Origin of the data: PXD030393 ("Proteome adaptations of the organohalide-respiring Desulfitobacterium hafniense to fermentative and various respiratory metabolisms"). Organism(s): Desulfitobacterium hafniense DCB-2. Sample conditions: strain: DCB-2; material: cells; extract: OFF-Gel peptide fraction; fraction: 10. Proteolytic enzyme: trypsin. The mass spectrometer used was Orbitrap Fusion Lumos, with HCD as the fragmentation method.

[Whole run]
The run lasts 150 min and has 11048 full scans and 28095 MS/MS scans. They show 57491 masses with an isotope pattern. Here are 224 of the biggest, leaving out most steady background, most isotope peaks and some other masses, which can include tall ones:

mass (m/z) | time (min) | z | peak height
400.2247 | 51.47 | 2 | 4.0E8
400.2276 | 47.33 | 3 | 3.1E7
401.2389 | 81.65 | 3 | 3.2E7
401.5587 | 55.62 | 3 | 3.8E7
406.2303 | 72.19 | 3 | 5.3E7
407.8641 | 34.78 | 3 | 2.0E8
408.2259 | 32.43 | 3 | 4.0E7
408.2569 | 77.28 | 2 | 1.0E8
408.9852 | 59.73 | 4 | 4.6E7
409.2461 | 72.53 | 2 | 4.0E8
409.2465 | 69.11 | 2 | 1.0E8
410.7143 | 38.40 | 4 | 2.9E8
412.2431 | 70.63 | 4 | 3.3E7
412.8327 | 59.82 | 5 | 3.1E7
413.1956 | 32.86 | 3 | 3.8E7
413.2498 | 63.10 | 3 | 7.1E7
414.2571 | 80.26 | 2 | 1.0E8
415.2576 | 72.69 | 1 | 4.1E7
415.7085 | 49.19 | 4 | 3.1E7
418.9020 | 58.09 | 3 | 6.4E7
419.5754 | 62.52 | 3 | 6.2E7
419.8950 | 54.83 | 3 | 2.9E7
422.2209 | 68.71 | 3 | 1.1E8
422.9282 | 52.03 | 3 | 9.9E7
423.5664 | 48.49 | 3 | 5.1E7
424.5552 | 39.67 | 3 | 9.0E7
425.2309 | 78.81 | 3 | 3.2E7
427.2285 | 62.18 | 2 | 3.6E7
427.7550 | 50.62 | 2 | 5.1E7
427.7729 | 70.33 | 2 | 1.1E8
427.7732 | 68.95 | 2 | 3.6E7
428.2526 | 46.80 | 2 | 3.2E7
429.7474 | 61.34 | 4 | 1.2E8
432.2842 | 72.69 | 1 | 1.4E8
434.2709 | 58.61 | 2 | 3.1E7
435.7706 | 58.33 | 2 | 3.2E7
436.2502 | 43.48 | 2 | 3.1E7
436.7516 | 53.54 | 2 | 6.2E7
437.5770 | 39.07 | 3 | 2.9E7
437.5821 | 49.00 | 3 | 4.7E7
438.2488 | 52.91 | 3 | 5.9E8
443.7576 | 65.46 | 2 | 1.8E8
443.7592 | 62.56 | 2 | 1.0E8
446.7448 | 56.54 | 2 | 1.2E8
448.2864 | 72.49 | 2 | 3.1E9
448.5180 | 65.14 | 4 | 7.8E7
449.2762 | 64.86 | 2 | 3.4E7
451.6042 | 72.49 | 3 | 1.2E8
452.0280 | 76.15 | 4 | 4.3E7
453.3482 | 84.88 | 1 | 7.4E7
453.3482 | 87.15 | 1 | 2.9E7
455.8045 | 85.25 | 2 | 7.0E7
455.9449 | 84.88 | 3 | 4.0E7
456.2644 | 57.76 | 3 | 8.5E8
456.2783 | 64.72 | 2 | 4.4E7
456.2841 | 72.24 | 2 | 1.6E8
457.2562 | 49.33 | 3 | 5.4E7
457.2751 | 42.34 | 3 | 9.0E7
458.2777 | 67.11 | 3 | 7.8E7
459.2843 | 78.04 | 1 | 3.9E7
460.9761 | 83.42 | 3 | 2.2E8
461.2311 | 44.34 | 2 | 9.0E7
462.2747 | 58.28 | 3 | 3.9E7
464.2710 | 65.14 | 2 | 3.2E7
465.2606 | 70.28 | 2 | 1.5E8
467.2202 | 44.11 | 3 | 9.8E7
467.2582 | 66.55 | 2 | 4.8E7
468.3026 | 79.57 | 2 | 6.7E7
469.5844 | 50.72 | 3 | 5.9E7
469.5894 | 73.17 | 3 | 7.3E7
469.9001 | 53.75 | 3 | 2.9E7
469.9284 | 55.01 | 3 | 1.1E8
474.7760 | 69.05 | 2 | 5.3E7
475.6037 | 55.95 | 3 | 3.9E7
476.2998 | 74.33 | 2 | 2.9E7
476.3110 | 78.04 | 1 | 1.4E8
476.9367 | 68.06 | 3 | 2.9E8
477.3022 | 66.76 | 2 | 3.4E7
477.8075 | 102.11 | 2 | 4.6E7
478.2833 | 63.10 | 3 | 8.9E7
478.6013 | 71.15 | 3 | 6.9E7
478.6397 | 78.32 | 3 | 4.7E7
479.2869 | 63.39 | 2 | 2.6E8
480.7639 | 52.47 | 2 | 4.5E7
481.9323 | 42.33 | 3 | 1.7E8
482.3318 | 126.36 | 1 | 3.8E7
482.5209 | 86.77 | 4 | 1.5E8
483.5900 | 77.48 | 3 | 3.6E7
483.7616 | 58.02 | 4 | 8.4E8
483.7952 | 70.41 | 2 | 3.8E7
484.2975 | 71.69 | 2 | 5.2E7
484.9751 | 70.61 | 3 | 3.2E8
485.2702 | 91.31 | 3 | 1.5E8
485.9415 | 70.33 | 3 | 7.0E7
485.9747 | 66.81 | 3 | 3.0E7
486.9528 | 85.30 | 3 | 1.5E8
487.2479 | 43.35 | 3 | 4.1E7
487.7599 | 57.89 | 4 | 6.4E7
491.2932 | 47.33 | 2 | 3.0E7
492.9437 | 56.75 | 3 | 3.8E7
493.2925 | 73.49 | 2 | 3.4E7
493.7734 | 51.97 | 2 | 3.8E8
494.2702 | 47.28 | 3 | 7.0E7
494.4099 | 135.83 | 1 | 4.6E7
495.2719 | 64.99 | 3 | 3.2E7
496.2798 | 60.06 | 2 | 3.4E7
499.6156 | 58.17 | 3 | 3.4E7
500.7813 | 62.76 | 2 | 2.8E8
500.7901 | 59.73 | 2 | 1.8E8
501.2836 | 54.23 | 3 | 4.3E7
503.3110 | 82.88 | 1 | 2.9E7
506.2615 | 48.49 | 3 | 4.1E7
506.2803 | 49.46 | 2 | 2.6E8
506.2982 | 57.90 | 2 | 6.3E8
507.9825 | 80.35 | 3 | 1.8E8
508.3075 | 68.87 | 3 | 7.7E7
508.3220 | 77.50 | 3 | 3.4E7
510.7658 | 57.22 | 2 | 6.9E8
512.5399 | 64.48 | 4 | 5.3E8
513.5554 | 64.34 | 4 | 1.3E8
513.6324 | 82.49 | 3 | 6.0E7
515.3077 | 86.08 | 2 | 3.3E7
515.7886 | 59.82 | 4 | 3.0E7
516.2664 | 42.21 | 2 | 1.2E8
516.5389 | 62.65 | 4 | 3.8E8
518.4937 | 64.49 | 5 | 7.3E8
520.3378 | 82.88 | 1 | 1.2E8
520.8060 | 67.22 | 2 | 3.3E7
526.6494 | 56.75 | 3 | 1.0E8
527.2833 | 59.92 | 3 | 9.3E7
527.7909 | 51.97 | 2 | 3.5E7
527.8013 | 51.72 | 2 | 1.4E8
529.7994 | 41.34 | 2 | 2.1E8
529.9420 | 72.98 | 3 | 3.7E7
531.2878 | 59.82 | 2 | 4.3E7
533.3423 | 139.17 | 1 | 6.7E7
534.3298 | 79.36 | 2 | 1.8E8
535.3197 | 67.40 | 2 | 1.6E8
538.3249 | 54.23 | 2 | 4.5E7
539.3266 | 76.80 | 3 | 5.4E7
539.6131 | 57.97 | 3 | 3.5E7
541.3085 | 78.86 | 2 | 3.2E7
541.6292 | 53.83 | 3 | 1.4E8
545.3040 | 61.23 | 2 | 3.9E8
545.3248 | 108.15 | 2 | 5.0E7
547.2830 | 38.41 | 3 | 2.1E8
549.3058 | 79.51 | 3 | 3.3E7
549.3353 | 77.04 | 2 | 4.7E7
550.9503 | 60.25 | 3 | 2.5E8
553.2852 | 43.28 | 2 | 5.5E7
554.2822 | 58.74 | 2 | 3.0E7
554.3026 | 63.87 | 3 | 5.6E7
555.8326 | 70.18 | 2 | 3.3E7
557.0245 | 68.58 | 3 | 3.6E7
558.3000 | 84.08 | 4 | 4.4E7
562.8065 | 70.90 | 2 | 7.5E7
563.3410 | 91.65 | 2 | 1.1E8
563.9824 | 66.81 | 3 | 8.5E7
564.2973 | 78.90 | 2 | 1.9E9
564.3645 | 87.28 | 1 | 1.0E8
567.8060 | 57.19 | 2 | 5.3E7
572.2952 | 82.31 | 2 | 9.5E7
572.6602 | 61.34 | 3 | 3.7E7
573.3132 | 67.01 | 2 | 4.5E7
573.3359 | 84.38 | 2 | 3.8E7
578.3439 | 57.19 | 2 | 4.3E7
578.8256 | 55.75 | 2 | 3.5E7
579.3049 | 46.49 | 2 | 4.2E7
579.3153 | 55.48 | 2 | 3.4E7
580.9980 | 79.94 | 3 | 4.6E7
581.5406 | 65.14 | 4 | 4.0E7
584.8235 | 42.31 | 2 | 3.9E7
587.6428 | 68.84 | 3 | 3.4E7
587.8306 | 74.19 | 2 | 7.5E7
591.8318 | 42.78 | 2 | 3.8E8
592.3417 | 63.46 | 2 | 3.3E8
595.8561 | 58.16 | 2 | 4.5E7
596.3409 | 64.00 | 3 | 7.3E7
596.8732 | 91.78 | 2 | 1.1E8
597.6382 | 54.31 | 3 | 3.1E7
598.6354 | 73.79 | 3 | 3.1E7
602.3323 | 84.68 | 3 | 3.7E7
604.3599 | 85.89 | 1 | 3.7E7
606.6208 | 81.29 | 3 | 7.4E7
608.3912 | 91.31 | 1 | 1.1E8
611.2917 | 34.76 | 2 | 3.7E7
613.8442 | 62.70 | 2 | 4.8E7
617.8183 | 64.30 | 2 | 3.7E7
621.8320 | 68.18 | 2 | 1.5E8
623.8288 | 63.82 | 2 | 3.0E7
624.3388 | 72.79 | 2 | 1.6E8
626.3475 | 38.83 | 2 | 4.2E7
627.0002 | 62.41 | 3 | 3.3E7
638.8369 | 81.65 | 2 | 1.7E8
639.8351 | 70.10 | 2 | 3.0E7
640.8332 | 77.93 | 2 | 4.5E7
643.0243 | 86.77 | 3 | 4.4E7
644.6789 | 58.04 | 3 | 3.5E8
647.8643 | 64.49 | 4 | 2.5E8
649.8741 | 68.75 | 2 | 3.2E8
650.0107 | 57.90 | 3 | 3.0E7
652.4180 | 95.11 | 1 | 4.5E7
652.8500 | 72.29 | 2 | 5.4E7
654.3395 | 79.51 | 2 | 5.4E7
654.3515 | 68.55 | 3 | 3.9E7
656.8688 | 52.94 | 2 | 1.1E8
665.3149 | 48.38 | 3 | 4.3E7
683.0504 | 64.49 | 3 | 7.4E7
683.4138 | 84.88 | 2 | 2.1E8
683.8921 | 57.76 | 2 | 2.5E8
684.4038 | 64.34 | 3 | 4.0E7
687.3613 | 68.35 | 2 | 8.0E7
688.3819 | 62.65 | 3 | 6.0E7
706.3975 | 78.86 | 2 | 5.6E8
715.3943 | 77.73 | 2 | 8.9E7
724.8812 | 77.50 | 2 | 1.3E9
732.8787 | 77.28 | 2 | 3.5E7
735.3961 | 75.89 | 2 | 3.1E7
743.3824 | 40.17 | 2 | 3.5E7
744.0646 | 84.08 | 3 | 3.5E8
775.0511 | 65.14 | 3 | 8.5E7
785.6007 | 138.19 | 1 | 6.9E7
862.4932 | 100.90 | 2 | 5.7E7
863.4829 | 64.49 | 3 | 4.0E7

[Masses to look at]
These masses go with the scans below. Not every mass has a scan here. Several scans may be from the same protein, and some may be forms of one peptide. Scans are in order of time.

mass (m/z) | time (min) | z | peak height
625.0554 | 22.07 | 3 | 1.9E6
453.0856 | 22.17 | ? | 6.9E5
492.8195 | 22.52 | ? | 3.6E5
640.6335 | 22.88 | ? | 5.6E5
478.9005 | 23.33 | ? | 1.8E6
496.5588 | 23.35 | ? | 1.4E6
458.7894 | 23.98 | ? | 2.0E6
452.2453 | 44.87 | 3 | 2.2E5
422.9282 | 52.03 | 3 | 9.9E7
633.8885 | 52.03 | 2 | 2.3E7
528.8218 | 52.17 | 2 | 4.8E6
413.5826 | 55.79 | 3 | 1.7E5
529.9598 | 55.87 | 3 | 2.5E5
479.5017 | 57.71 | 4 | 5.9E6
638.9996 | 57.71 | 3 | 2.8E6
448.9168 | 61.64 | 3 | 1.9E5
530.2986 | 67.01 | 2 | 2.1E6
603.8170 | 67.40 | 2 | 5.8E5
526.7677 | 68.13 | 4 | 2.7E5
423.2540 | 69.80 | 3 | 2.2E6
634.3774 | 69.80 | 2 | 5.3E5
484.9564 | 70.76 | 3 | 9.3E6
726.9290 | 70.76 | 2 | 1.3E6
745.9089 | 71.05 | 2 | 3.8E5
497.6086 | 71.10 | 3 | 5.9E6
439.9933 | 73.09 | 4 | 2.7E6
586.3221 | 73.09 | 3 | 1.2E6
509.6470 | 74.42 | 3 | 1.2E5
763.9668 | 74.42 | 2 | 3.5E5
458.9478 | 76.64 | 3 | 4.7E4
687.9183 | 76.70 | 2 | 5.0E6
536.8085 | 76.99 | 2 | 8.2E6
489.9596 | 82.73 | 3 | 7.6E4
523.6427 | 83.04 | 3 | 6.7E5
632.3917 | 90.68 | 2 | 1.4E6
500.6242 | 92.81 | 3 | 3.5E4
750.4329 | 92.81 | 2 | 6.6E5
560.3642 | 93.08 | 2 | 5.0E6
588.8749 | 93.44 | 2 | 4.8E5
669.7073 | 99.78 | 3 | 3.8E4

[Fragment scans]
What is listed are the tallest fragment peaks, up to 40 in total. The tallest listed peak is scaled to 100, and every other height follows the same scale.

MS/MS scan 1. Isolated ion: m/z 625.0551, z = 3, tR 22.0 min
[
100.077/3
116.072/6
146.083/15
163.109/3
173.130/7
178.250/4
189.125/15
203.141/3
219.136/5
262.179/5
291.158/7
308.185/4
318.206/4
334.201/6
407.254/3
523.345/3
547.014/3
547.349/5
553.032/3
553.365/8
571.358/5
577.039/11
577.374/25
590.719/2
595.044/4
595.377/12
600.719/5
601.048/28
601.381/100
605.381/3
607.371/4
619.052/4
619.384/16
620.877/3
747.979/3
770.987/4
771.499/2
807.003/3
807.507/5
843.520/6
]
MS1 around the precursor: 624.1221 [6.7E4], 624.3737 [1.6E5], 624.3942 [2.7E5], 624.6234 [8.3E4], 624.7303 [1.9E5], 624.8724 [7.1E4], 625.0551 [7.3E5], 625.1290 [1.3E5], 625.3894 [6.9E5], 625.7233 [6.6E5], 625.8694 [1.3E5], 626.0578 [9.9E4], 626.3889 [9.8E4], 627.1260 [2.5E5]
Likeliest peptide: unassigned

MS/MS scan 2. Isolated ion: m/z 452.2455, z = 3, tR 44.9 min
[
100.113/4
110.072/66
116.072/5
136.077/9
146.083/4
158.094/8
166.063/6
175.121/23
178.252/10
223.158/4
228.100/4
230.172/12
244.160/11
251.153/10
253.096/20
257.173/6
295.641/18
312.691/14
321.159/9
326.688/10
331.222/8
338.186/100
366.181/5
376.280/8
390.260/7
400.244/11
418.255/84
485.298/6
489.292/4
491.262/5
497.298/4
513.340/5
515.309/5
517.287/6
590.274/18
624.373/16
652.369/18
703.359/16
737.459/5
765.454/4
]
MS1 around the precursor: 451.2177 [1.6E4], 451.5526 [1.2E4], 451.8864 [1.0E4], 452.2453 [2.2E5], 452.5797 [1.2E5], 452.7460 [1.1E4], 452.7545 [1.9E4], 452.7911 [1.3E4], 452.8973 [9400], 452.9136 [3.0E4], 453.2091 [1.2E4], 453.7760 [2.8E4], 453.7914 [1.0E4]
Likeliest peptide: (tmt)-TSPHLHDYR, probability 0.99
Peak annotations: 110.072 is Imm-H; 136.077 is Imm-Y; 158.094 is y1-NH3; 175.121 is y1; 223.158 is int HL-CO; 230.172 is intact tag; 251.153 is int HL; 253.096 is int HD; 295.641 is y4^2; 321.159 is y2-NH3; 326.688 is b4^2; 331.222 is b1; 338.186 is y2; 366.181 is int LHD; 390.260 is a2; 400.244 is b2-H2O; 418.255 is b2; 497.298 is b3-H2O; 515.309 is b3; 590.274 is y4; 624.373 is a4; 652.369 is b4; 703.359 is y5; 737.459 is a5; 765.454 is b5

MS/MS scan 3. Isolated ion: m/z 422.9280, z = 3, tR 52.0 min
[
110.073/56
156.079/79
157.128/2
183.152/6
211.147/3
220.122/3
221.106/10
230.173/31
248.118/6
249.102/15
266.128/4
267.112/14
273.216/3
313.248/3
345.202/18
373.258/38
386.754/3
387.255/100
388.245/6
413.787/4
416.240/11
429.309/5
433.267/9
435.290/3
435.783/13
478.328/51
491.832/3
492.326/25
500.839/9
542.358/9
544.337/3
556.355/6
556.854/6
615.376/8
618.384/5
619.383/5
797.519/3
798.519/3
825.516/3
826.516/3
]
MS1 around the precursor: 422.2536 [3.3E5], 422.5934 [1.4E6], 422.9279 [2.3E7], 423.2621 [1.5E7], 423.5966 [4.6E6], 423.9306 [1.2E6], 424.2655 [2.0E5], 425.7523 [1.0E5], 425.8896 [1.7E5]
Likeliest peptide: (tmt)-DAK(tmt)PLQH, probability 0.99
Peak annotations: 110.073 is Imm-H; 156.079 is y1; 183.152 is int PL-CO; 211.147 is int PL; 230.173 is intact tag; 266.128 is y2-H2O; 267.112 is y2-NH3; 345.202 is b1; 387.255 is b3^2; 388.245 is a2; 416.240 is b2; 429.309 is int AK(tmt); 435.783 is b4^2; 492.326 is b5^2; 556.355 is b6^2; 556.854 is b6^2 M+1

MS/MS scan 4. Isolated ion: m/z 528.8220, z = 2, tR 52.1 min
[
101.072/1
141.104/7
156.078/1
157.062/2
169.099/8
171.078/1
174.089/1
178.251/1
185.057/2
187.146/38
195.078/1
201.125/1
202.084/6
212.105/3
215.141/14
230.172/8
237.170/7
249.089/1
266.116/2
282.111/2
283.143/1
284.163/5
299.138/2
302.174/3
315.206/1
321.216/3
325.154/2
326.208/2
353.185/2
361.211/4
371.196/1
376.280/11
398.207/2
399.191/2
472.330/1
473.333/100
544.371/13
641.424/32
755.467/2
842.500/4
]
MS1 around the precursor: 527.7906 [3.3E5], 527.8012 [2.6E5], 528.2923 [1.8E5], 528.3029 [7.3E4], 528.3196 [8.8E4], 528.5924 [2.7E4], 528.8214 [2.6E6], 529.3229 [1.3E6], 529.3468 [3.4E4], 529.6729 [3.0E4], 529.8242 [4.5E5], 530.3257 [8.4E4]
Likeliest peptide: TLSNPAPK(tmt), probability 0.99
Peak annotations: 141.104 is int PA-CO; 169.099 is int PA; 174.089 is int SN-CO; 187.146 is a2; 201.125 is int LS; 202.084 is int SN; 212.105 is int NP; 215.141 is b2; 230.172 is intact tag; 283.143 is int NPA; 284.163 is b3-H2O; 299.138 is int SNP; 302.174 is b3; 321.216 is y4^2; 376.280 is y1; 398.207 is b4-H2O; 399.191 is b4-NH3; 473.333 is y2; 544.371 is y3; 641.424 is y4; 755.467 is y5; 842.500 is y6

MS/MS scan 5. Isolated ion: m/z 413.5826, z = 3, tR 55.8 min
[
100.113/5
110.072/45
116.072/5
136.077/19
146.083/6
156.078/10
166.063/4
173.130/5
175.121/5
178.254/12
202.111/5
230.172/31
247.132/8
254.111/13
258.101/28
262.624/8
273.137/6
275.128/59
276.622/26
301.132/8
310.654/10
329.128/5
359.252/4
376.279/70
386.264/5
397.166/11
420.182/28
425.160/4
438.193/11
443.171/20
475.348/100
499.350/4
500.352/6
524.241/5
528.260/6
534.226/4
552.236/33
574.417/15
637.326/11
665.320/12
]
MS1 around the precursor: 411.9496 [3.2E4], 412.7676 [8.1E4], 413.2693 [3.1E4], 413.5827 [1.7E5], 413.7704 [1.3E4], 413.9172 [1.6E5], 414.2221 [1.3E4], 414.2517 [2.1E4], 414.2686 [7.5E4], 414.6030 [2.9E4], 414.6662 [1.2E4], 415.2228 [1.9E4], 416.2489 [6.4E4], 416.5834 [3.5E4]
Likeliest peptide: HHYNLVVK(tmt), probability 0.99
Peak annotations: 110.072 is Imm-H; 136.077 is Imm-Y; 230.172 is intact tag; 247.132 is a2; 273.137 is int HY-CO; 275.128 is b2; 276.622 is b4^2; 301.132 is int HY; 359.252 is y1-NH3; 376.279 is y1; 420.182 is b3-H2O; 438.193 is b3; 475.348 is y2; 524.241 is a4; 528.260 is int HYNL; 534.226 is b4-H2O; 552.236 is b4; 574.417 is y3; 637.326 is a5; 665.320 is b5

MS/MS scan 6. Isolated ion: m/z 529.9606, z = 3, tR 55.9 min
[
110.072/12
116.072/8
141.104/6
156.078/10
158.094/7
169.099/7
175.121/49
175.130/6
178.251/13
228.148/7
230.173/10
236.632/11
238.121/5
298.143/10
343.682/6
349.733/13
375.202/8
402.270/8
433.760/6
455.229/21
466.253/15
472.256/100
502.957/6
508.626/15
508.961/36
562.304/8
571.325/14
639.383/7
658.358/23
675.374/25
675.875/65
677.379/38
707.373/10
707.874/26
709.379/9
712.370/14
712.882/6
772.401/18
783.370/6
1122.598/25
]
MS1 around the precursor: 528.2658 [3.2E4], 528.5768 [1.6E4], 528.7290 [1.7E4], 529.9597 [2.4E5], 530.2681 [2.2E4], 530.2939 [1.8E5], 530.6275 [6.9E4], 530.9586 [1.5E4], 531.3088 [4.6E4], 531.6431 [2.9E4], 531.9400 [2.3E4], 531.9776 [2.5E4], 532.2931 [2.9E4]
Likeliest peptide: (tmt)-RP(ox)GM(ox)INSVPAER, probability 0.45 / something unlisted, probability 0.55
Peak annotations: 158.094 is y1-NH3; 175.121 is y1; 230.173 is intact tag; 236.632 is y4^2; 298.143 is int PAE; 343.682 is b4-NH3^2; 375.202 is y3; 455.229 is y4-NH3; 472.256 is y4; 508.626 is precursor-CH4SO^3; 571.325 is y5; 639.383 is b4-CH4SO; 658.358 is y6; 707.373 is b11^2; 772.401 is y7

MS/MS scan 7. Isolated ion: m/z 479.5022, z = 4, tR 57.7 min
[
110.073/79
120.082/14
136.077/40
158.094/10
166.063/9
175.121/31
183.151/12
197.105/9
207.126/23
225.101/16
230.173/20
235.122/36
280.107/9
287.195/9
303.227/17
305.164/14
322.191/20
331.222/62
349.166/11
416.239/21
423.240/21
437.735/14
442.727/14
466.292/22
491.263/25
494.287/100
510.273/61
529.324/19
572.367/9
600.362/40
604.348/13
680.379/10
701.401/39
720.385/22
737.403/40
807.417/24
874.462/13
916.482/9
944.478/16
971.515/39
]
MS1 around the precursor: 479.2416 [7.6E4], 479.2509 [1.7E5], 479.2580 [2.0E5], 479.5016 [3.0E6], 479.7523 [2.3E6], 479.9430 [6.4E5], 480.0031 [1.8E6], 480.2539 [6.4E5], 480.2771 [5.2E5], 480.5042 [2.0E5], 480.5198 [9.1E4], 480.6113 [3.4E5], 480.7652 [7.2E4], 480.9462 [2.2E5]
Likeliest peptide: (tmt)-TYPESHPHGGISTFR, probability 0.99
Peak annotations: 110.073 is Imm-H; 120.082 is Imm-F; 136.077 is Imm-Y; 158.094 is y1-NH3; 175.121 is y1; 197.105 is int SH-CO; 207.126 is int HP-CO; 225.101 is int SH; 230.173 is intact tag; 235.122 is int HP; 303.227 is a1; 305.164 is y2-NH3; 322.191 is y2; 331.222 is b1; 349.166 is int PHGG; 423.240 is y3; 437.735 is y8^2; 466.292 is a2; 494.287 is b2; 510.273 is y4; 680.379 is y6; 720.385 is b4; 737.403 is y7; 807.417 is b5; 874.462 is y8; 916.482 is a6; 944.478 is b6; 971.515 is y9

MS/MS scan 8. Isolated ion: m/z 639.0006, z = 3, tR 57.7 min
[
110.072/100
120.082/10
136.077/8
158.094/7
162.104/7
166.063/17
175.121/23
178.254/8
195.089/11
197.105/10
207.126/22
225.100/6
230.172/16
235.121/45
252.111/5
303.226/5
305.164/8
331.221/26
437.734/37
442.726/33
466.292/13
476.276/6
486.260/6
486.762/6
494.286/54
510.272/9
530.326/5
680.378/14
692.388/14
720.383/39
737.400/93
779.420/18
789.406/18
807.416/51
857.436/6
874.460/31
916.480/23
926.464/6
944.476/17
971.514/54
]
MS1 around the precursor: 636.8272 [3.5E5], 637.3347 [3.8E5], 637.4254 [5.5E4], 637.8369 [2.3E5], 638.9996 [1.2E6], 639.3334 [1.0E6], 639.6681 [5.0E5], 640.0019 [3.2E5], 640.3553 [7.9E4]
The same neutral mass as scan 7, at another charge and at about the same time. Recurring here: scan 7's b6, y1, y4, y6, y7, y8, y8^2 and y9.
Likeliest peptide: (tmt)-TYPESHPHGGISTFR, probability 0.99
Peak annotations: 110.072 is Imm-H; 120.082 is Imm-F; 136.077 is Imm-Y; 158.094 is y1-NH3; 175.121 is y1; 195.089 is int HG; 197.105 is int SH-CO; 207.126 is int HP-CO; 225.100 is int SH; 230.172 is intact tag; 235.121 is int HP; 252.111 is int HGG; 303.226 is a1; 305.164 is y2-NH3; 331.221 is b1; 437.734 is y8^2; 466.292 is a2; 476.276 is b2-H2O; 486.260 is y9^2; 486.762 is y9^2 M+1; 494.286 is b2; 510.272 is y4; 680.378 is y6; 692.388 is a4; 720.383 is b4; 737.400 is y7; 779.420 is a5; 789.406 is b5-H2O; 807.416 is b5; 857.436 is y8-NH3; 874.460 is y8; 916.480 is a6; 926.464 is b6-H2O; 944.476 is b6; 971.514 is y9

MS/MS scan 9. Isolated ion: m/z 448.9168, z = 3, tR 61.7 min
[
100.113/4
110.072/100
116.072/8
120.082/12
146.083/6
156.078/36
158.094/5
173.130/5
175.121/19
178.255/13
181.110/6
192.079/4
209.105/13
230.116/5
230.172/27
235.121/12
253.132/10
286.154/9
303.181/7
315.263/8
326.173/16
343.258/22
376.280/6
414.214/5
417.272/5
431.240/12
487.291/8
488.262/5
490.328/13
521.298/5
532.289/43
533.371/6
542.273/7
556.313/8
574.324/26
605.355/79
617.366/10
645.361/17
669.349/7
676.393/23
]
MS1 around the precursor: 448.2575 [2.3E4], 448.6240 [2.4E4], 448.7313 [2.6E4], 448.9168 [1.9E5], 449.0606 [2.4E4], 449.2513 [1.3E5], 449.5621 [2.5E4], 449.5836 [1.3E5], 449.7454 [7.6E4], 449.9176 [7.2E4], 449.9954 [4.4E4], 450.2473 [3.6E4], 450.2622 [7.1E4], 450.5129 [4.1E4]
Likeliest peptide: (tmt)-LFDAHTQQR, probability 0.99
Peak annotations: 110.072 is Imm-H; 120.082 is Imm-F; 158.094 is y1-NH3; 175.121 is y1; 181.110 is int AH-CO; 209.105 is int AH; 230.116 is int TQ; 230.172 is intact tag; 286.154 is y2-NH3; 303.181 is y2; 315.263 is a1; 326.173 is y5-H2O^2; 343.258 is b1; 414.214 is y3-NH3; 431.240 is y3; 490.328 is b2; 532.289 is y4; 605.355 is b3; 669.349 is y5; 676.393 is b4

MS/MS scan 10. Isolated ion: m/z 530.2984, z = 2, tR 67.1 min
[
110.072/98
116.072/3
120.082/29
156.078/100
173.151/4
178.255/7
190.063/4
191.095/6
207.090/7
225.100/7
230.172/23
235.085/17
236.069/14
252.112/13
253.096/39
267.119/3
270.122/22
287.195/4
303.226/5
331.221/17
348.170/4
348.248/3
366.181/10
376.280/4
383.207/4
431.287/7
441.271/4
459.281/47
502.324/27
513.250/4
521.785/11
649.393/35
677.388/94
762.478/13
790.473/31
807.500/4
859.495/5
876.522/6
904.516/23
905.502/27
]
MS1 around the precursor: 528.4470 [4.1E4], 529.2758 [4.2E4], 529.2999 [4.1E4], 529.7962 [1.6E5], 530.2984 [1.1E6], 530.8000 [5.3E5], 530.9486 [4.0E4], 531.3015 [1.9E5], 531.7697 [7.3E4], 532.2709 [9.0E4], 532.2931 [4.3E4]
Likeliest peptide: (tmt)-TQAFLNH, probability 0.95
Peak annotations: 110.072 is Imm-H; 120.082 is Imm-F; 156.078 is y1; 230.172 is intact tag; 252.112 is y2-H2O; 253.096 is y2-NH3; 270.122 is y2; 303.226 is a1; 331.221 is b1; 366.181 is y3-NH3; 383.207 is y3; 431.287 is a2; 441.271 is b2-H2O; 459.281 is b2; 502.324 is a3; 513.250 is y4-NH3; 521.785 is precursor-NH3^2; 649.393 is a4; 677.388 is b4; 762.478 is a5; 790.473 is b5; 876.522 is a6; 904.516 is b6

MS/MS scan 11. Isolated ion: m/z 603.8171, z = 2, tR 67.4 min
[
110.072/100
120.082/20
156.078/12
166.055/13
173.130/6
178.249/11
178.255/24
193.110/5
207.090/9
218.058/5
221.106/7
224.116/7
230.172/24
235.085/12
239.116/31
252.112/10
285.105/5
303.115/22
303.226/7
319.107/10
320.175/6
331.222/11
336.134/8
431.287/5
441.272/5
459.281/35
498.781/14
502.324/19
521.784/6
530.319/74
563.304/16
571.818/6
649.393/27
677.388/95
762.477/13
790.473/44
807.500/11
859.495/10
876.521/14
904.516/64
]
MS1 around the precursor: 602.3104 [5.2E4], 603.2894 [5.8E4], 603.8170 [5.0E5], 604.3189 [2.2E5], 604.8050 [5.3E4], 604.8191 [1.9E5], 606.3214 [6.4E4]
Compared with scan 10, this peptide measures about 147.04 Da heavier. Shared peaks include scan 10's b1, b2, b4, b5 and b6. Shifted by that mass: scan 10's y1 to 303.115 (y2 here).
Likeliest peptide: (tmt)-TQAFLNHM(ox), probability 0.95
Peak annotations: 110.072 is Imm-H; 120.082 is Imm-F; 166.055 is y1; 224.116 is int NH-CO; 230.172 is intact tag; 239.116 is y2-CH4SO; 252.112 is int NH; 285.105 is y2-H2O; 303.115 is y2; 303.226 is a1; 331.222 is b1; 431.287 is a2; 441.272 is b2-H2O; 459.281 is b2; 502.324 is a3; 530.319 is b3; 571.818 is precursor-CH4SO^2; 649.393 is a4; 677.388 is b4; 762.477 is a5; 790.473 is b5; 876.521 is a6; 904.516 is b6

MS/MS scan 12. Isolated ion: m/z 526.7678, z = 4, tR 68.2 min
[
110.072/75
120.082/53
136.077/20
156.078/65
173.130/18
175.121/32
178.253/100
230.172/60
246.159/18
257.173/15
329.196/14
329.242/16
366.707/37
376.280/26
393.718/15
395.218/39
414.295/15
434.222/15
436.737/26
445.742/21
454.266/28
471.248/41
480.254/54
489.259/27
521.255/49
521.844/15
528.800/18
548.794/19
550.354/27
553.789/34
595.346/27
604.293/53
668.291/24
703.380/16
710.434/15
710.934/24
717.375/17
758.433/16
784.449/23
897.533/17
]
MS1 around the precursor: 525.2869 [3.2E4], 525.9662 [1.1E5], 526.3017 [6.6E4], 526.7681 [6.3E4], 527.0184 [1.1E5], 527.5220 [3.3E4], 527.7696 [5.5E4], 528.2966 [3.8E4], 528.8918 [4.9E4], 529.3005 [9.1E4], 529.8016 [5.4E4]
Likeliest peptide: (tmt)-HLDHGTSFAQIM(ox)SC(cam)VR, probability 0.99
Peak annotations: 110.072 is Imm-H; 120.082 is Imm-F; 175.121 is y1; 230.172 is intact tag; 366.707 is b4^2; 395.218 is b5^2; 434.222 is y3; 436.737 is b6-H2O^2; 445.742 is b6^2; 480.254 is b7-H2O^2; 489.259 is b7^2; 521.255 is y4; 553.789 is b8-H2O^2; 595.346 is b3; 604.293 is y5-CH4SO; 668.291 is y5; 717.375 is y6-CH4SO

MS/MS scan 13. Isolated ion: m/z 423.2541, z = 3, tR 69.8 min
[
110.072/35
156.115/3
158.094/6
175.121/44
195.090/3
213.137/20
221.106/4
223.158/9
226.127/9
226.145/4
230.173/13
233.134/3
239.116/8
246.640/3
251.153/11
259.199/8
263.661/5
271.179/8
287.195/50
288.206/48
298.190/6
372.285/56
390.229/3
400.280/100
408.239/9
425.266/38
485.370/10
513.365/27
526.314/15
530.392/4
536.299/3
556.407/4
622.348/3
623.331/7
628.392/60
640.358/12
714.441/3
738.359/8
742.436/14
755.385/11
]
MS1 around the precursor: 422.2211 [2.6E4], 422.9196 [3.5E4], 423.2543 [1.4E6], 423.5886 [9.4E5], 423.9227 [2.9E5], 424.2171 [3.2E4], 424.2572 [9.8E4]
Likeliest peptide: (tmt)-GLLDNTHLR, probability 0.99
Peak annotations: 110.072 is Imm-H; 158.094 is y1-NH3; 175.121 is y1; 213.137 is y3^2; 221.106 is int TH-H2O; 223.158 is int HL-CO; 230.173 is intact tag; 239.116 is int TH; 251.153 is int HL; 259.199 is a1; 263.661 is y4^2; 271.179 is y2-NH3; 287.195 is b1; 288.206 is y2; 372.285 is a2; 400.280 is b2; 408.239 is y3-NH3; 425.266 is y3; 485.370 is a3; 513.365 is b3; 526.314 is y4; 622.348 is y5-H2O; 623.331 is y5-NH3; 628.392 is b4; 640.358 is y5; 714.441 is a5; 738.359 is y6-NH3; 742.436 is b5; 755.385 is y6

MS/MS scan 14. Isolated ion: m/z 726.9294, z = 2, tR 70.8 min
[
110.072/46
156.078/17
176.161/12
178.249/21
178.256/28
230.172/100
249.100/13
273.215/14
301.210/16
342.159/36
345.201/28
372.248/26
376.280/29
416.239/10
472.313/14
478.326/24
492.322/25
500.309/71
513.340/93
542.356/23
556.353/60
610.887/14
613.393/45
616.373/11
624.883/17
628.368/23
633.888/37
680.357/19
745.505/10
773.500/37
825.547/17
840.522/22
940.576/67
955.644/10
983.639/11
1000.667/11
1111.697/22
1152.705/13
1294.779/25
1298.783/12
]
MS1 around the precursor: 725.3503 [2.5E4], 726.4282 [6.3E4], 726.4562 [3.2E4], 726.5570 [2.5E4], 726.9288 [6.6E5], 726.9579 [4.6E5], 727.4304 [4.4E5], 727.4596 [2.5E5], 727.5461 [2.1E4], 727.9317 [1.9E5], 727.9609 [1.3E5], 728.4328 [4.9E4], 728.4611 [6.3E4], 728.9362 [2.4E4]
Compared with scan 3, the neutral mass is about 186.08 Da heavier. Recurring here: that scan's b1, b2, b5^2 and b6^2. Moved by the same mass: scan 3's y1 to 342.159 (y2 here).
Likeliest peptide: (tmt)-DAK(tmt)PLQHW, probability 0.98
Peak annotations: 110.072 is Imm-H; 230.172 is intact tag; 342.159 is y2; 345.201 is b1; 416.239 is b2; 492.322 is b5^2; 556.353 is b6^2; 616.373 is b7-NH3^2; 624.883 is b7^2; 680.357 is y5; 745.505 is a3; 773.500 is b3; 955.644 is a5; 983.639 is b5; 1111.697 is b6

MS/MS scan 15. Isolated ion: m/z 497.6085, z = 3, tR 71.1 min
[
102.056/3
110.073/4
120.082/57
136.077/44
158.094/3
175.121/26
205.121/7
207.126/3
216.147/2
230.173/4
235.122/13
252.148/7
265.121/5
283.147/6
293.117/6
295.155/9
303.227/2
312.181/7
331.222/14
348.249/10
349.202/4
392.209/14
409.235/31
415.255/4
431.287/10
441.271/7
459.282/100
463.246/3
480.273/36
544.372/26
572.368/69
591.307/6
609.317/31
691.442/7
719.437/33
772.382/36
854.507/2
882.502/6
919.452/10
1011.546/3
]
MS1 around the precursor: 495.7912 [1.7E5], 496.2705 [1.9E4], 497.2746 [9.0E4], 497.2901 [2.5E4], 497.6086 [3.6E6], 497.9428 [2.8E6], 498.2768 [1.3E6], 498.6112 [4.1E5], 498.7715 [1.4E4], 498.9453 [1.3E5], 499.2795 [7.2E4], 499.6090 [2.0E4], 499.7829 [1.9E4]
Likeliest peptide: (tmt)-TQIFYEAPHR, probability 0.99
Peak annotations: 102.056 is Imm-E; 110.073 is Imm-H; 120.082 is Imm-F; 136.077 is Imm-Y; 158.094 is y1-NH3; 175.121 is y1; 205.121 is y3^2; 207.126 is int PH-CO; 230.173 is intact tag; 235.122 is int PH; 265.121 is int YE-CO; 293.117 is int YE; 295.155 is y2-NH3; 303.227 is a1; 312.181 is y2; 331.222 is b1; 392.209 is y3-NH3; 409.235 is y3; 431.287 is a2; 441.271 is b2-H2O; 459.282 is b2; 463.246 is y4-NH3; 480.273 is y4; 544.372 is a3; 572.368 is b3; 591.307 is y5-H2O; 609.317 is y5; 691.442 is a4; 719.437 is b4; 772.382 is y6; 854.507 is a5; 882.502 is b5; 919.452 is y7; 1011.546 is b6

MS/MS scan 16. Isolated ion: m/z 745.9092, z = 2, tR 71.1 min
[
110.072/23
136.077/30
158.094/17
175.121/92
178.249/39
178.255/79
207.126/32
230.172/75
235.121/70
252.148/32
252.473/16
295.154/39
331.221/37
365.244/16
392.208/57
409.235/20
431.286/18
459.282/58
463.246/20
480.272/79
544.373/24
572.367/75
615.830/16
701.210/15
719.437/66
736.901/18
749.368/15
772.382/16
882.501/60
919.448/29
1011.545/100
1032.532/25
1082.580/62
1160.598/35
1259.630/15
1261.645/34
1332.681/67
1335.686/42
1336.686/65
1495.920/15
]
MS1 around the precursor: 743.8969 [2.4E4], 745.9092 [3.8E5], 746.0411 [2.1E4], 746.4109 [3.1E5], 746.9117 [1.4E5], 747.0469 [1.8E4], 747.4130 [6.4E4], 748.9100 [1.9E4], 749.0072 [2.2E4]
The same neutral mass as scan 15, at another charge and at about the same time. Recurring here: scan 15's b4, b5, b6, y1, y3, y4, y6 and y7.
Likeliest peptide: (tmt)-TQIFYEAPHR, probability 0.99
Peak annotations: 110.072 is Imm-H; 136.077 is Imm-Y; 158.094 is y1-NH3; 175.121 is y1; 207.126 is int PH-CO; 230.172 is intact tag; 235.121 is int PH; 295.154 is y2-NH3; 331.221 is b1; 392.208 is y3-NH3; 409.235 is y3; 431.286 is a2; 459.282 is b2; 463.246 is y4-NH3; 480.272 is y4; 544.373 is a3; 572.367 is b3; 719.437 is b4; 736.901 is precursor-H2O^2; 772.382 is y6; 882.501 is b5; 919.448 is y7; 1011.545 is b6; 1032.532 is y8; 1082.580 is b7; 1160.598 is y9

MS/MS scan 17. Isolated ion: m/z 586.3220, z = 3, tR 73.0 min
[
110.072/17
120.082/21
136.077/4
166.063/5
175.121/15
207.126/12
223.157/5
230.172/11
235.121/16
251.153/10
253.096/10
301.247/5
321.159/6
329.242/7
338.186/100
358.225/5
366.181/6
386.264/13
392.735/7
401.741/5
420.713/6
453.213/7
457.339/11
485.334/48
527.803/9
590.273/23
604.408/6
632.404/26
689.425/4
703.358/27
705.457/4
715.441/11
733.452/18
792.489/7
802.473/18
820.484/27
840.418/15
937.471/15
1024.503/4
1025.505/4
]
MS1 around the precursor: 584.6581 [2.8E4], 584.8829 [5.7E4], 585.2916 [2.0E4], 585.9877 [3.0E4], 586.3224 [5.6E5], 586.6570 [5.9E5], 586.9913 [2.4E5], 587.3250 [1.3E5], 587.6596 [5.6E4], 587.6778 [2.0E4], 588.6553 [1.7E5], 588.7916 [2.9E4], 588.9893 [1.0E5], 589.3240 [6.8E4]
Relative to scan 2, this peptide measures about 402.23 Da heavier. The peaks in common include that scan's y1, y2, y4 and y5. Moved by the same mass, divided by the ion's charge: scan 2's b1 to 733.452 (b5 here), b2 to 820.484 (b6 here), b4^2 to 527.803 (b8^2 here).
Likeliest peptide: (tmt)-VGVFTSPHLHDYR, probability 0.99
Peak annotations: 110.072 is Imm-H; 120.082 is Imm-F; 136.077 is Imm-Y; 175.121 is y1; 207.126 is int PH-CO; 223.157 is int HL-CO; 230.172 is intact tag; 235.121 is int PH; 251.153 is int HL; 253.096 is int HD; 301.247 is a1; 321.159 is y2-NH3; 329.242 is b1; 338.186 is y2; 366.181 is int LHD; 386.264 is b2; 420.713 is y6^2; 453.213 is y3; 457.339 is a3; 485.334 is b3; 527.803 is b8^2; 590.273 is y4; 604.408 is a4; 632.404 is b4; 703.358 is y5; 705.457 is a5; 715.441 is b5-H2O; 733.452 is b5; 792.489 is a6; 802.473 is b6-H2O; 820.484 is b6; 840.418 is y6; 937.471 is y7; 1024.503 is y8; 1025.505 is y8 M+1

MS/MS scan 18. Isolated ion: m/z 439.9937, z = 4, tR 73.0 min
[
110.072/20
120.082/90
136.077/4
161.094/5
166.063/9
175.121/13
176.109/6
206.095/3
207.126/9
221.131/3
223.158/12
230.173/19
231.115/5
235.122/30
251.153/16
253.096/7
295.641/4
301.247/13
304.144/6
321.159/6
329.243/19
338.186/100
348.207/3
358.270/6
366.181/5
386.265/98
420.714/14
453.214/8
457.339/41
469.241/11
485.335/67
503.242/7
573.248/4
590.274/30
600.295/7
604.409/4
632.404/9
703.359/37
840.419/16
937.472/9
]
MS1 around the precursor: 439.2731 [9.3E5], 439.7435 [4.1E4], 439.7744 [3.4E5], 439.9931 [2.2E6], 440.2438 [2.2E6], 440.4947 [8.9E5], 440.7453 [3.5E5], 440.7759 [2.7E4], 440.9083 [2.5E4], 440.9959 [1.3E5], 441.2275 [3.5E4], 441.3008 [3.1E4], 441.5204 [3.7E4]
The same neutral mass as scan 17, at another charge and at about the same time. Shared peaks include scan 17's y1, y2, y3, y4, y5, y6, y6^2 and y7.
Likeliest peptide: (tmt)-VGVFTSPHLHDYR, probability 0.99
Peak annotations: 110.072 is Imm-H; 120.082 is Imm-F; 136.077 is Imm-Y; 175.121 is y1; 223.158 is int HL-CO; 230.173 is intact tag; 235.122 is y5^3; 251.153 is int HL; 253.096 is int HD; 295.641 is y4^2; 301.247 is a1; 321.159 is y2-NH3; 329.243 is b1; 338.186 is y2; 348.207 is int PHL; 358.270 is a2; 366.181 is int LHD; 386.265 is b2; 420.714 is y6^2; 453.214 is y3; 457.339 is a3; 469.241 is y7^2; 485.335 is b3; 503.242 is int HLHD; 573.248 is y4-NH3; 590.274 is y4; 600.295 is int PHLHD; 604.409 is a4; 632.404 is b4; 703.359 is y5; 840.419 is y6; 937.472 is y7

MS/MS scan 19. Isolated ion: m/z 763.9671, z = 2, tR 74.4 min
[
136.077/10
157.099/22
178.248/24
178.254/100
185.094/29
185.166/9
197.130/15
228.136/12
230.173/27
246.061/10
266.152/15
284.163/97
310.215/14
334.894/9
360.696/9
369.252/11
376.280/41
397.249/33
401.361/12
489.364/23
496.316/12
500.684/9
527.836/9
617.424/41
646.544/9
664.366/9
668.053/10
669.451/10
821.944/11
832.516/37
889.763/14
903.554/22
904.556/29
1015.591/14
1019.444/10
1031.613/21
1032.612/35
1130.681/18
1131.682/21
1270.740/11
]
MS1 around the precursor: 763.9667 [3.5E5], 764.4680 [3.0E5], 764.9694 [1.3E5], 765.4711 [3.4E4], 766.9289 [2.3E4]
Likeliest peptide: SPVIVQASQGAIK(tmt), probability 0.99
Peak annotations: 157.099 is a2; 185.094 is b2; 197.130 is int PV; 228.136 is int VQ; 230.173 is intact tag; 266.152 is b3-H2O; 284.163 is b3; 310.215 is int PVI; 369.252 is a4; 376.280 is y1; 397.249 is b4; 489.364 is y2; 496.316 is b5; 617.424 is y4; 832.516 is y6; 903.554 is y7; 1031.613 is y8; 1130.681 is y9; 1131.682 is y9 M+1

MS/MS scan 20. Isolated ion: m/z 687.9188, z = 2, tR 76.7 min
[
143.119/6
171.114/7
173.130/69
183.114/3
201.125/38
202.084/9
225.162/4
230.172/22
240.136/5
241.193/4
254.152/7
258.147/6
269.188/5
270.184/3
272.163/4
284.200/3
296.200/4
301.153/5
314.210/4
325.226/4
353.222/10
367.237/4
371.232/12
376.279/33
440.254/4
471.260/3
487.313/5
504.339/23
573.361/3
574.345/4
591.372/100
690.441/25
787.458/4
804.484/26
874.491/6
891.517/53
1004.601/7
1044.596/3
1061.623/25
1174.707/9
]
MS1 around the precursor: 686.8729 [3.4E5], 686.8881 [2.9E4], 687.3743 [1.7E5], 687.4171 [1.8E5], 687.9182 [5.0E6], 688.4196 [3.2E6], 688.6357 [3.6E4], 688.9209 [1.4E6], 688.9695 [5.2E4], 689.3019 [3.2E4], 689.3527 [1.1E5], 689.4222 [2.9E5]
Likeliest peptide: TVLGLSNVSQK(tmt), probability 0.99
Peak annotations: 143.119 is int LG-CO; 171.114 is int LG; 173.130 is a2; 183.114 is b2-H2O; 201.125 is b2; 202.084 is int SN; 230.172 is intact tag; 240.136 is int GLS-H2O; 258.147 is int GLS; 270.184 is int VLG; 284.200 is int LGL; 296.200 is b3-H2O; 301.153 is int SNV; 314.210 is b3; 353.222 is b4-H2O; 371.232 is b4; 376.279 is y1; 487.313 is y2-NH3; 504.339 is y2; 573.361 is y3-H2O; 574.345 is y3-NH3; 591.372 is y3; 690.441 is y4; 787.458 is y5-NH3; 804.484 is y5; 874.491 is y6-NH3; 891.517 is y6; 1004.601 is y7; 1044.596 is y8-NH3; 1061.623 is y8; 1174.707 is y9

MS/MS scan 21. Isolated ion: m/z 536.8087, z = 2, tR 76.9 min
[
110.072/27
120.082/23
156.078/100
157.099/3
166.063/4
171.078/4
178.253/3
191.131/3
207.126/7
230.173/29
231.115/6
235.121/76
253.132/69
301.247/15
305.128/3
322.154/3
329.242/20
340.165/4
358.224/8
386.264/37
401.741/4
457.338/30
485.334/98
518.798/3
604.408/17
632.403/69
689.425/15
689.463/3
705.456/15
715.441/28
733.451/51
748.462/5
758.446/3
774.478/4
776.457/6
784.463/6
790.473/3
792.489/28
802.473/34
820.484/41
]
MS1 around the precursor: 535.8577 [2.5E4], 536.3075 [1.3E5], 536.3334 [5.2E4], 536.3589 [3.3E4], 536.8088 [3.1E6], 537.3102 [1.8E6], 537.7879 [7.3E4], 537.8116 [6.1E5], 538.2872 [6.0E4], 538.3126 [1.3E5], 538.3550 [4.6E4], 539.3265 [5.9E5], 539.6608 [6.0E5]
Against scan 17, the neutral mass is about 684.34 Da lighter. The peaks in common include scan 17's b1, b2, b3, b4, b5 and b6. Shifted by that mass: scan 17's y6 to 156.078 (y1 here), y7 to 253.132 (y2 here), y8 to 340.165 (y3 here).
Likeliest peptide: (tmt)-VGVFTSPH, probability 0.99
Peak annotations: 110.072 is Imm-H; 120.082 is Imm-F; 156.078 is y1; 157.099 is int GV; 230.173 is intact tag; 235.121 is y2-H2O; 253.132 is y2; 301.247 is a1; 322.154 is y3-H2O; 329.242 is b1; 340.165 is y3; 386.264 is b2; 457.338 is a3; 485.334 is b3; 604.408 is a4; 632.403 is b4; 705.456 is a5; 715.441 is b5-H2O; 733.451 is b5; 792.489 is a6; 802.473 is b6-H2O; 820.484 is b6

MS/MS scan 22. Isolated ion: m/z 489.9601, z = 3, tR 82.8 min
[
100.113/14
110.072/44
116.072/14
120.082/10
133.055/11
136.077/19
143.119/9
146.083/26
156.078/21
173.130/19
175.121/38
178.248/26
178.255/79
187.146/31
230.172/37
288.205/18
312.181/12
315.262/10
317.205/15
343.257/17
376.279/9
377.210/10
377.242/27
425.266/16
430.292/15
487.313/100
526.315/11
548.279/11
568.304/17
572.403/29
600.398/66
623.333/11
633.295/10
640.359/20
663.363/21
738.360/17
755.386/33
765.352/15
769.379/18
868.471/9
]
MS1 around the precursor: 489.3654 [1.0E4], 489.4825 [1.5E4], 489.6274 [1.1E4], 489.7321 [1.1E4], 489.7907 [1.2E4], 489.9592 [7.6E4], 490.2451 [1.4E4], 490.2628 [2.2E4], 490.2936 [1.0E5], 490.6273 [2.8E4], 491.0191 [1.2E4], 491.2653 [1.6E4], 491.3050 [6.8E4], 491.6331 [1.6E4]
Against scan 13, the neutral mass is about 200.12 Da heavier. Recurring here: that scan's y1, y2, y3, y4, y5 and y6. Shifted by that mass: scan 13's b1 to 487.313 (b3 here), b2 to 600.398 (b4 here).
Likeliest peptide: (tmt)-SLGLLDNTHLR, probability 0.99
Peak annotations: 110.072 is Imm-H; 175.121 is y1; 230.172 is intact tag; 288.205 is y2; 317.205 is b1; 425.266 is y3; 430.292 is b2; 487.313 is b3; 526.315 is y4; 572.403 is a4; 600.398 is b4; 623.333 is y5-NH3; 640.359 is y5; 738.360 is y6-NH3; 755.386 is y6; 868.471 is y7

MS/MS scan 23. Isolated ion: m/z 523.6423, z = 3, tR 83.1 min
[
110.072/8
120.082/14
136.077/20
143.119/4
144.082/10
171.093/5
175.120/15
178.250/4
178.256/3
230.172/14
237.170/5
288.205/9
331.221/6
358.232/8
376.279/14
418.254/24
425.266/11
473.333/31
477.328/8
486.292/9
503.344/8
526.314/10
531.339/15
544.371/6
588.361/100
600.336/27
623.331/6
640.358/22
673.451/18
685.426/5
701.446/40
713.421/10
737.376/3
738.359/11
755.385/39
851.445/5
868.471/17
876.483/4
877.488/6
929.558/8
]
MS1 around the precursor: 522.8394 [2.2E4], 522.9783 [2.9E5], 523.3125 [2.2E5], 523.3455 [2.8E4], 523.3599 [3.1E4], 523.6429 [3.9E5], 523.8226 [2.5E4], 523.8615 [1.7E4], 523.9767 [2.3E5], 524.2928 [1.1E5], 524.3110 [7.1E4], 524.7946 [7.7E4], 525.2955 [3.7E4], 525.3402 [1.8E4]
Against scan 22, this peptide measures about 101.05 Da heavier. Recurring here: scan 22's y1, y2, y3, y4, y5, y6 and y7. Moved by the same mass: that scan's b1 to 418.254 (b2 here), b2 to 531.339 (b3 here), b3 to 588.361 (b4 here), b4 to 701.446 (b5 here).
Likeliest peptide: (tmt)-TSLGLLDNTHLR, probability 0.99
Peak annotations: 110.072 is Imm-H; 175.120 is y1; 230.172 is intact tag; 288.205 is y2; 331.221 is b1; 418.254 is b2; 425.266 is y3; 503.344 is a3; 526.314 is y4; 531.339 is b3; 588.361 is b4; 623.331 is y5-NH3; 640.358 is y5; 673.451 is a5; 701.446 is b5; 737.376 is y6-H2O; 738.359 is y6-NH3; 755.385 is y6; 851.445 is y7-NH3; 868.471 is y7; 929.558 is b7

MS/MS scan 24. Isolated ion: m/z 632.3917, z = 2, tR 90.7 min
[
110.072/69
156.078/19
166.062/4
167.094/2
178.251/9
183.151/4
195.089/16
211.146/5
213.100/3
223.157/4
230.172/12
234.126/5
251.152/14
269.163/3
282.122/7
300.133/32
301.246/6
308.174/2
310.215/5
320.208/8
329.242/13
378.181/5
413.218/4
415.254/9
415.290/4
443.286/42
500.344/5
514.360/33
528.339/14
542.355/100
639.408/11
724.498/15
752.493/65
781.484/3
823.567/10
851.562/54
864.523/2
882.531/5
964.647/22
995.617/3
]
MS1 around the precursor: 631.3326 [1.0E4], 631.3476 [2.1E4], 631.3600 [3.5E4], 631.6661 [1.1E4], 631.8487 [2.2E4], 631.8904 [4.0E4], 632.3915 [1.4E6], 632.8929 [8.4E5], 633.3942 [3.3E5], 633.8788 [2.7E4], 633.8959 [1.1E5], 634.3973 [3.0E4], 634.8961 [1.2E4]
Likeliest peptide: (tmt)-VNVPIVLHGS, probability 0.99
Peak annotations: 110.072 is Imm-H; 167.094 is int HG-CO; 183.151 is int PI-CO; 195.089 is int HG; 211.146 is int PI; 223.157 is int LH-CO; 230.172 is intact tag; 251.152 is int LH; 282.122 is y3-H2O; 300.133 is y3; 301.246 is a1; 308.174 is int LHG; 310.215 is int VPI; 329.242 is b1; 413.218 is y4; 415.290 is a2; 443.286 is b2; 514.360 is a3; 542.355 is b3; 639.408 is b4; 724.498 is a5; 752.493 is b5; 823.567 is a6; 851.562 is b6; 964.647 is b7

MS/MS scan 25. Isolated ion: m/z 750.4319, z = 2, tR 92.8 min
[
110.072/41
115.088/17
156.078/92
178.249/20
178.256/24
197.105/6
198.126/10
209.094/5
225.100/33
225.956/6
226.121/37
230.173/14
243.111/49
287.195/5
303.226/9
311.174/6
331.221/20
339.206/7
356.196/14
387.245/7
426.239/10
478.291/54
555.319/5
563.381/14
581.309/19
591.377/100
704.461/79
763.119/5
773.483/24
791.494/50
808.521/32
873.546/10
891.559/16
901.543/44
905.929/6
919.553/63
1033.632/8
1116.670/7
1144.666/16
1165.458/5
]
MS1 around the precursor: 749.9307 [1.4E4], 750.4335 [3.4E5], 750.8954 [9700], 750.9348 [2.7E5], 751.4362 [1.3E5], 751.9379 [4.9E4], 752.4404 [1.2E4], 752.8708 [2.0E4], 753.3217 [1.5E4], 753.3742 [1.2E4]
Likeliest peptide: (tmt)-TFLISQPQLSH, probability 0.99
Peak annotations: 110.072 is Imm-H; 156.078 is y1; 198.126 is int QP-CO; 225.100 is y2-H2O; 226.121 is int QP; 230.173 is intact tag; 243.111 is y2; 303.226 is a1; 331.221 is b1; 339.206 is int PQL; 356.196 is y3; 426.239 is int ISQP; 478.291 is b2; 563.381 is a3; 581.309 is y5; 591.377 is b3; 704.461 is b4; 773.483 is b5-H2O; 791.494 is b5; 891.559 is a6; 901.543 is b6-H2O; 919.553 is b6; 1116.670 is a8; 1144.666 is b8

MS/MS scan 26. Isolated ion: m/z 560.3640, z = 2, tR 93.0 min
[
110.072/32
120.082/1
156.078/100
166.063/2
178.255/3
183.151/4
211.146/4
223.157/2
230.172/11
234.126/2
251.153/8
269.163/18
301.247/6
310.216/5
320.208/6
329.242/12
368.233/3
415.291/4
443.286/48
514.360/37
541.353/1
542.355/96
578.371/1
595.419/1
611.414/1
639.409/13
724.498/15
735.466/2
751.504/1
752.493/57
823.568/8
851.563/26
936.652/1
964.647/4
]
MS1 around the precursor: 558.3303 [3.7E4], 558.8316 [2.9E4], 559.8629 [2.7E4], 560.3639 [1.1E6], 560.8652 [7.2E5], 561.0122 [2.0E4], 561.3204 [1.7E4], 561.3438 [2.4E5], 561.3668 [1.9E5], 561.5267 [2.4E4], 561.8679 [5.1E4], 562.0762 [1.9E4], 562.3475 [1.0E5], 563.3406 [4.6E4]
Relative to scan 24, this peptide measures about 144.06 Da lighter. The peaks in common include scan 24's b1, b2, b3, b4, b5, b6 and b7. Shifted by that mass: scan 24's y3 to 156.078 (y1 here), y4 to 269.163 (y2 here).
Likeliest peptide: (tmt)-VNVPIVLH, probability 0.80 / (tmt)-VNVPLVLH, probability 0.20
Peak annotations for the first candidate: 110.072 is Imm-H; 156.078 is y1; 183.151 is int PI-CO; 211.146 is int PI; 230.172 is intact tag; 251.153 is y2-H2O; 269.163 is y2; 301.247 is a1; 310.216 is int VPI; 329.242 is b1; 368.233 is y3; 415.291 is a2; 443.286 is b2; 514.360 is a3; 542.355 is b3; 578.371 is y5; 611.414 is a4; 639.409 is b4; 724.498 is a5; 735.466 is b5-NH3; 752.493 is b5; 823.568 is a6; 851.563 is b6; 936.652 is a7; 964.647 is b7

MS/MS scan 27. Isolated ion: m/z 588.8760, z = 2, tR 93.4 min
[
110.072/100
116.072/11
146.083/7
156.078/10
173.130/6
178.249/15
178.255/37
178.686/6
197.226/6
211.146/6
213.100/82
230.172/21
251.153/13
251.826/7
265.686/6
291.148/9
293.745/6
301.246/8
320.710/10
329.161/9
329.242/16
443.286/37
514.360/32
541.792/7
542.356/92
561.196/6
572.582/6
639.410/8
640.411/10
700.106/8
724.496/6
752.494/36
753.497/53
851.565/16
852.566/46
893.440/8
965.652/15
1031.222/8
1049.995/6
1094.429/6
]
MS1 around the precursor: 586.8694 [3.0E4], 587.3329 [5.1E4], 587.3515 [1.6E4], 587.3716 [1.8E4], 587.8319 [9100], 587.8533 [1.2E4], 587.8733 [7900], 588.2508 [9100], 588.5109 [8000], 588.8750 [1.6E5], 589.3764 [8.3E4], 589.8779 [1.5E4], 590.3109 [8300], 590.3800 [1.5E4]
Against scan 24, this peptide measures about 87.03 Da lighter. The peaks in common include that scan's b1, b2, b3, b4, b5 and b6. Shifted by that mass: scan 24's y3 to 213.100 (y2 here).
Likeliest peptide: (tmt)-VNVPIVLHG, probability 0.80 / (tmt)-VNVPLVLHG, probability 0.20
Peak annotations for the first candidate: 110.072 is Imm-H; 211.146 is int PI; 213.100 is y2; 230.172 is intact tag; 251.153 is int LH; 301.246 is a1; 329.242 is b1; 443.286 is b2; 514.360 is a3; 542.356 is b3; 639.410 is b4; 724.496 is a5; 752.494 is b5; 851.565 is b6

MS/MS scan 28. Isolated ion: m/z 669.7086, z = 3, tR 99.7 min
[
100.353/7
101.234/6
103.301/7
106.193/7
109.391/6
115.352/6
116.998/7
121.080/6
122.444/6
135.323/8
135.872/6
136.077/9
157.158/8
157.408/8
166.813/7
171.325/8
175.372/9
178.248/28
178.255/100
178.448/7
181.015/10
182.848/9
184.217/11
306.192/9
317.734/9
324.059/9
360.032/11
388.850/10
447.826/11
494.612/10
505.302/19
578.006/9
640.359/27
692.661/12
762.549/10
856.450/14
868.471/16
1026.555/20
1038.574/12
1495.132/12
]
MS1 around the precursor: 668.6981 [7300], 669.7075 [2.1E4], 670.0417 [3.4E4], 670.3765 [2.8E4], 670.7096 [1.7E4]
Relative to scan 23, this peptide measures about 438.20 Da heavier. Shared peaks include that scan's y5 and y7. Shifted by that mass: that scan's b2 to 856.450 (b5 here), b4 to 1026.555 (b7 here).
Likeliest peptide: (tmt)-FQYTSLGLLDNTHLR, probability 0.90
Peak annotations: 136.077 is Imm-Y; 505.302 is b2; 640.359 is y5; 856.450 is b5; 868.471 is y7; 1026.555 is b7; 1038.574 is y9

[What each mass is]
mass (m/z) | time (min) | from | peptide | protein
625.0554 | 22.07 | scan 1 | unknown | -
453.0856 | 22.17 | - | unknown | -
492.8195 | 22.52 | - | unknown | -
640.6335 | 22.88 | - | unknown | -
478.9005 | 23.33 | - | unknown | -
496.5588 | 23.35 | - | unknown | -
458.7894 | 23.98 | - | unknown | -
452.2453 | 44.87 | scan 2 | (tmt)-TSPHLHDYR | tetrahydrofolate synthase (B8FVG3)
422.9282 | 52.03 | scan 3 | (tmt)-DAK(tmt)PLQH | Dihydropteroate synthase DHPS (B8FX97)
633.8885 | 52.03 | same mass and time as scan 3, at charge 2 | (tmt)-DAK(tmt)PLQH | Dihydropteroate synthase DHPS (B8FX97)
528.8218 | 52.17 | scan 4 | TLSNPAPK(tmt) | Dihydropteroate synthase DHPS (B8FX97)
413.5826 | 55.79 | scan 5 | HHYNLVVK(tmt) | Methyltransferase type 12 (B8FVR5)
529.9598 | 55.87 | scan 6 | (tmt)-RP(ox)GM(ox)INSVPAER (only a guess) | Dihydropteroate synthase DHPS (B8FX97), if the peptide is right
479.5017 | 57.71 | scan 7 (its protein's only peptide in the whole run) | (tmt)-TYPESHPHGGISTFR | speD (rests on one peptide)
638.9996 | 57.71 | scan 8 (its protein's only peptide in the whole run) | (tmt)-TYPESHPHGGISTFR | speD (rests on one peptide)
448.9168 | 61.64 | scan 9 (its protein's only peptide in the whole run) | (tmt)-LFDAHTQQR | ABC transporter related (B8FVE7) (rests on one peptide)
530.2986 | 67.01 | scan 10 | (tmt)-TQAFLNH | ABC transporter related (B8FWQ1)
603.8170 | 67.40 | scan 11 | (tmt)-TQAFLNHM(ox) | ABC transporter related (B8FWQ1)
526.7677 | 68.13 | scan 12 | (tmt)-HLDHGTSFAQIM(ox)SC(cam)VR | Fructose-1,6-bisphosphate aldolase, class II (B8FZ82)
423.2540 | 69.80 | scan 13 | (tmt)-GLLDNTHLR | Methyltransferase type 12 (B8FVR5)
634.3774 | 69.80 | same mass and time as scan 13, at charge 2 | (tmt)-GLLDNTHLR | Methyltransferase type 12 (B8FVR5)
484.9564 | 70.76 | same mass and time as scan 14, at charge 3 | (tmt)-DAK(tmt)PLQHW | Dihydropteroate synthase DHPS (B8FX97)
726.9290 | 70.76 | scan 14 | (tmt)-DAK(tmt)PLQHW | Dihydropteroate synthase DHPS (B8FX97)
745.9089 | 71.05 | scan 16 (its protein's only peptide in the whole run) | (tmt)-TQIFYEAPHR | rsmI (rests on one peptide)
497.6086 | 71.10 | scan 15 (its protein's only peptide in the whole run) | (tmt)-TQIFYEAPHR | rsmI (rests on one peptide)
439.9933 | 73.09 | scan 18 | (tmt)-VGVFTSPHLHDYR | tetrahydrofolate synthase (B8FVG3)
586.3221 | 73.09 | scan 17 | (tmt)-VGVFTSPHLHDYR | tetrahydrofolate synthase (B8FVG3)
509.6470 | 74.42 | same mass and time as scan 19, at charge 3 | SPVIVQASQGAIK(tmt) | Fructose-1,6-bisphosphate aldolase, class II (B8FZ82)
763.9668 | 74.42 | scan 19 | SPVIVQASQGAIK(tmt) | Fructose-1,6-bisphosphate aldolase, class II (B8FZ82)
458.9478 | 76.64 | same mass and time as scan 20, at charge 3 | TVLGLSNVSQK(tmt) | Dihydropteroate synthase DHPS (B8FX97)
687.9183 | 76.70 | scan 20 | TVLGLSNVSQK(tmt) | Dihydropteroate synthase DHPS (B8FX97)
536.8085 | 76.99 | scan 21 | (tmt)-VGVFTSPH | tetrahydrofolate synthase (B8FVG3)
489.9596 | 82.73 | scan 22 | (tmt)-SLGLLDNTHLR | Methyltransferase type 12 (B8FVR5)
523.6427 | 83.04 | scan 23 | (tmt)-TSLGLLDNTHLR | Methyltransferase type 12 (B8FVR5)
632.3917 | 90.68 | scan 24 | (tmt)-VNVPIVLHGS | Fructose-1,6-bisphosphate aldolase, class II (B8FZ82)
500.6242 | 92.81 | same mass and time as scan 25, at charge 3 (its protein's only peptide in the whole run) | (tmt)-TFLISQPQLSH | Transcriptional regulator, LysR family (B8FWY7) (rests on one peptide)
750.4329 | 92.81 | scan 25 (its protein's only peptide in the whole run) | (tmt)-TFLISQPQLSH | Transcriptional regulator, LysR family (B8FWY7) (rests on one peptide)
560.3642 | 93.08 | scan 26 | (tmt)-VNVPIVLH (I or L uncertain) | Fructose-1,6-bisphosphate aldolase, class II (B8FZ82)
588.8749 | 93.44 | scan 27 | (tmt)-VNVPIVLHG (I or L uncertain) | Fructose-1,6-bisphosphate aldolase, class II (B8FZ82)
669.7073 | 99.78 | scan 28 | (tmt)-FQYTSLGLLDNTHLR | Methyltransferase type 12 (B8FVR5)

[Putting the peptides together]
- Scans 2, 17, 18 and 21: 3 peptides of tetrahydrofolate synthase (Dhaf_4360, B8FVG3). These scans cover residues 93-105 of its 459 residues.
- Scans 3, 4, 14 and 20: 4 peptides of Dihydropteroate synthase DHPS (Dhaf_2792, B8FX97). These scans cover residues 23-30 and 187-205 of its 264 residues. Scan 6 may belong here too.
- Scans 5, 13, 22, 23 and 28: 5 peptides of Methyltransferase type 12 (Dhaf_4464, B8FVR5). These scans cover residues 151-165 and 450-457 of its 543 residues.
- Scans 10 and 11: 2 peptides of ABC transporter related (Dhaf_4548, B8FWQ1). These scans cover residues 244-251 of its 254 residues.
- Scans 12, 19, 24, 26 and 27: 5 peptides of Fructose-1,6-bisphosphate aldolase, class II (Dhaf_4839, B8FZ82). These scans cover residues 43-55, 80-95 and 201-210 of its 284 residues.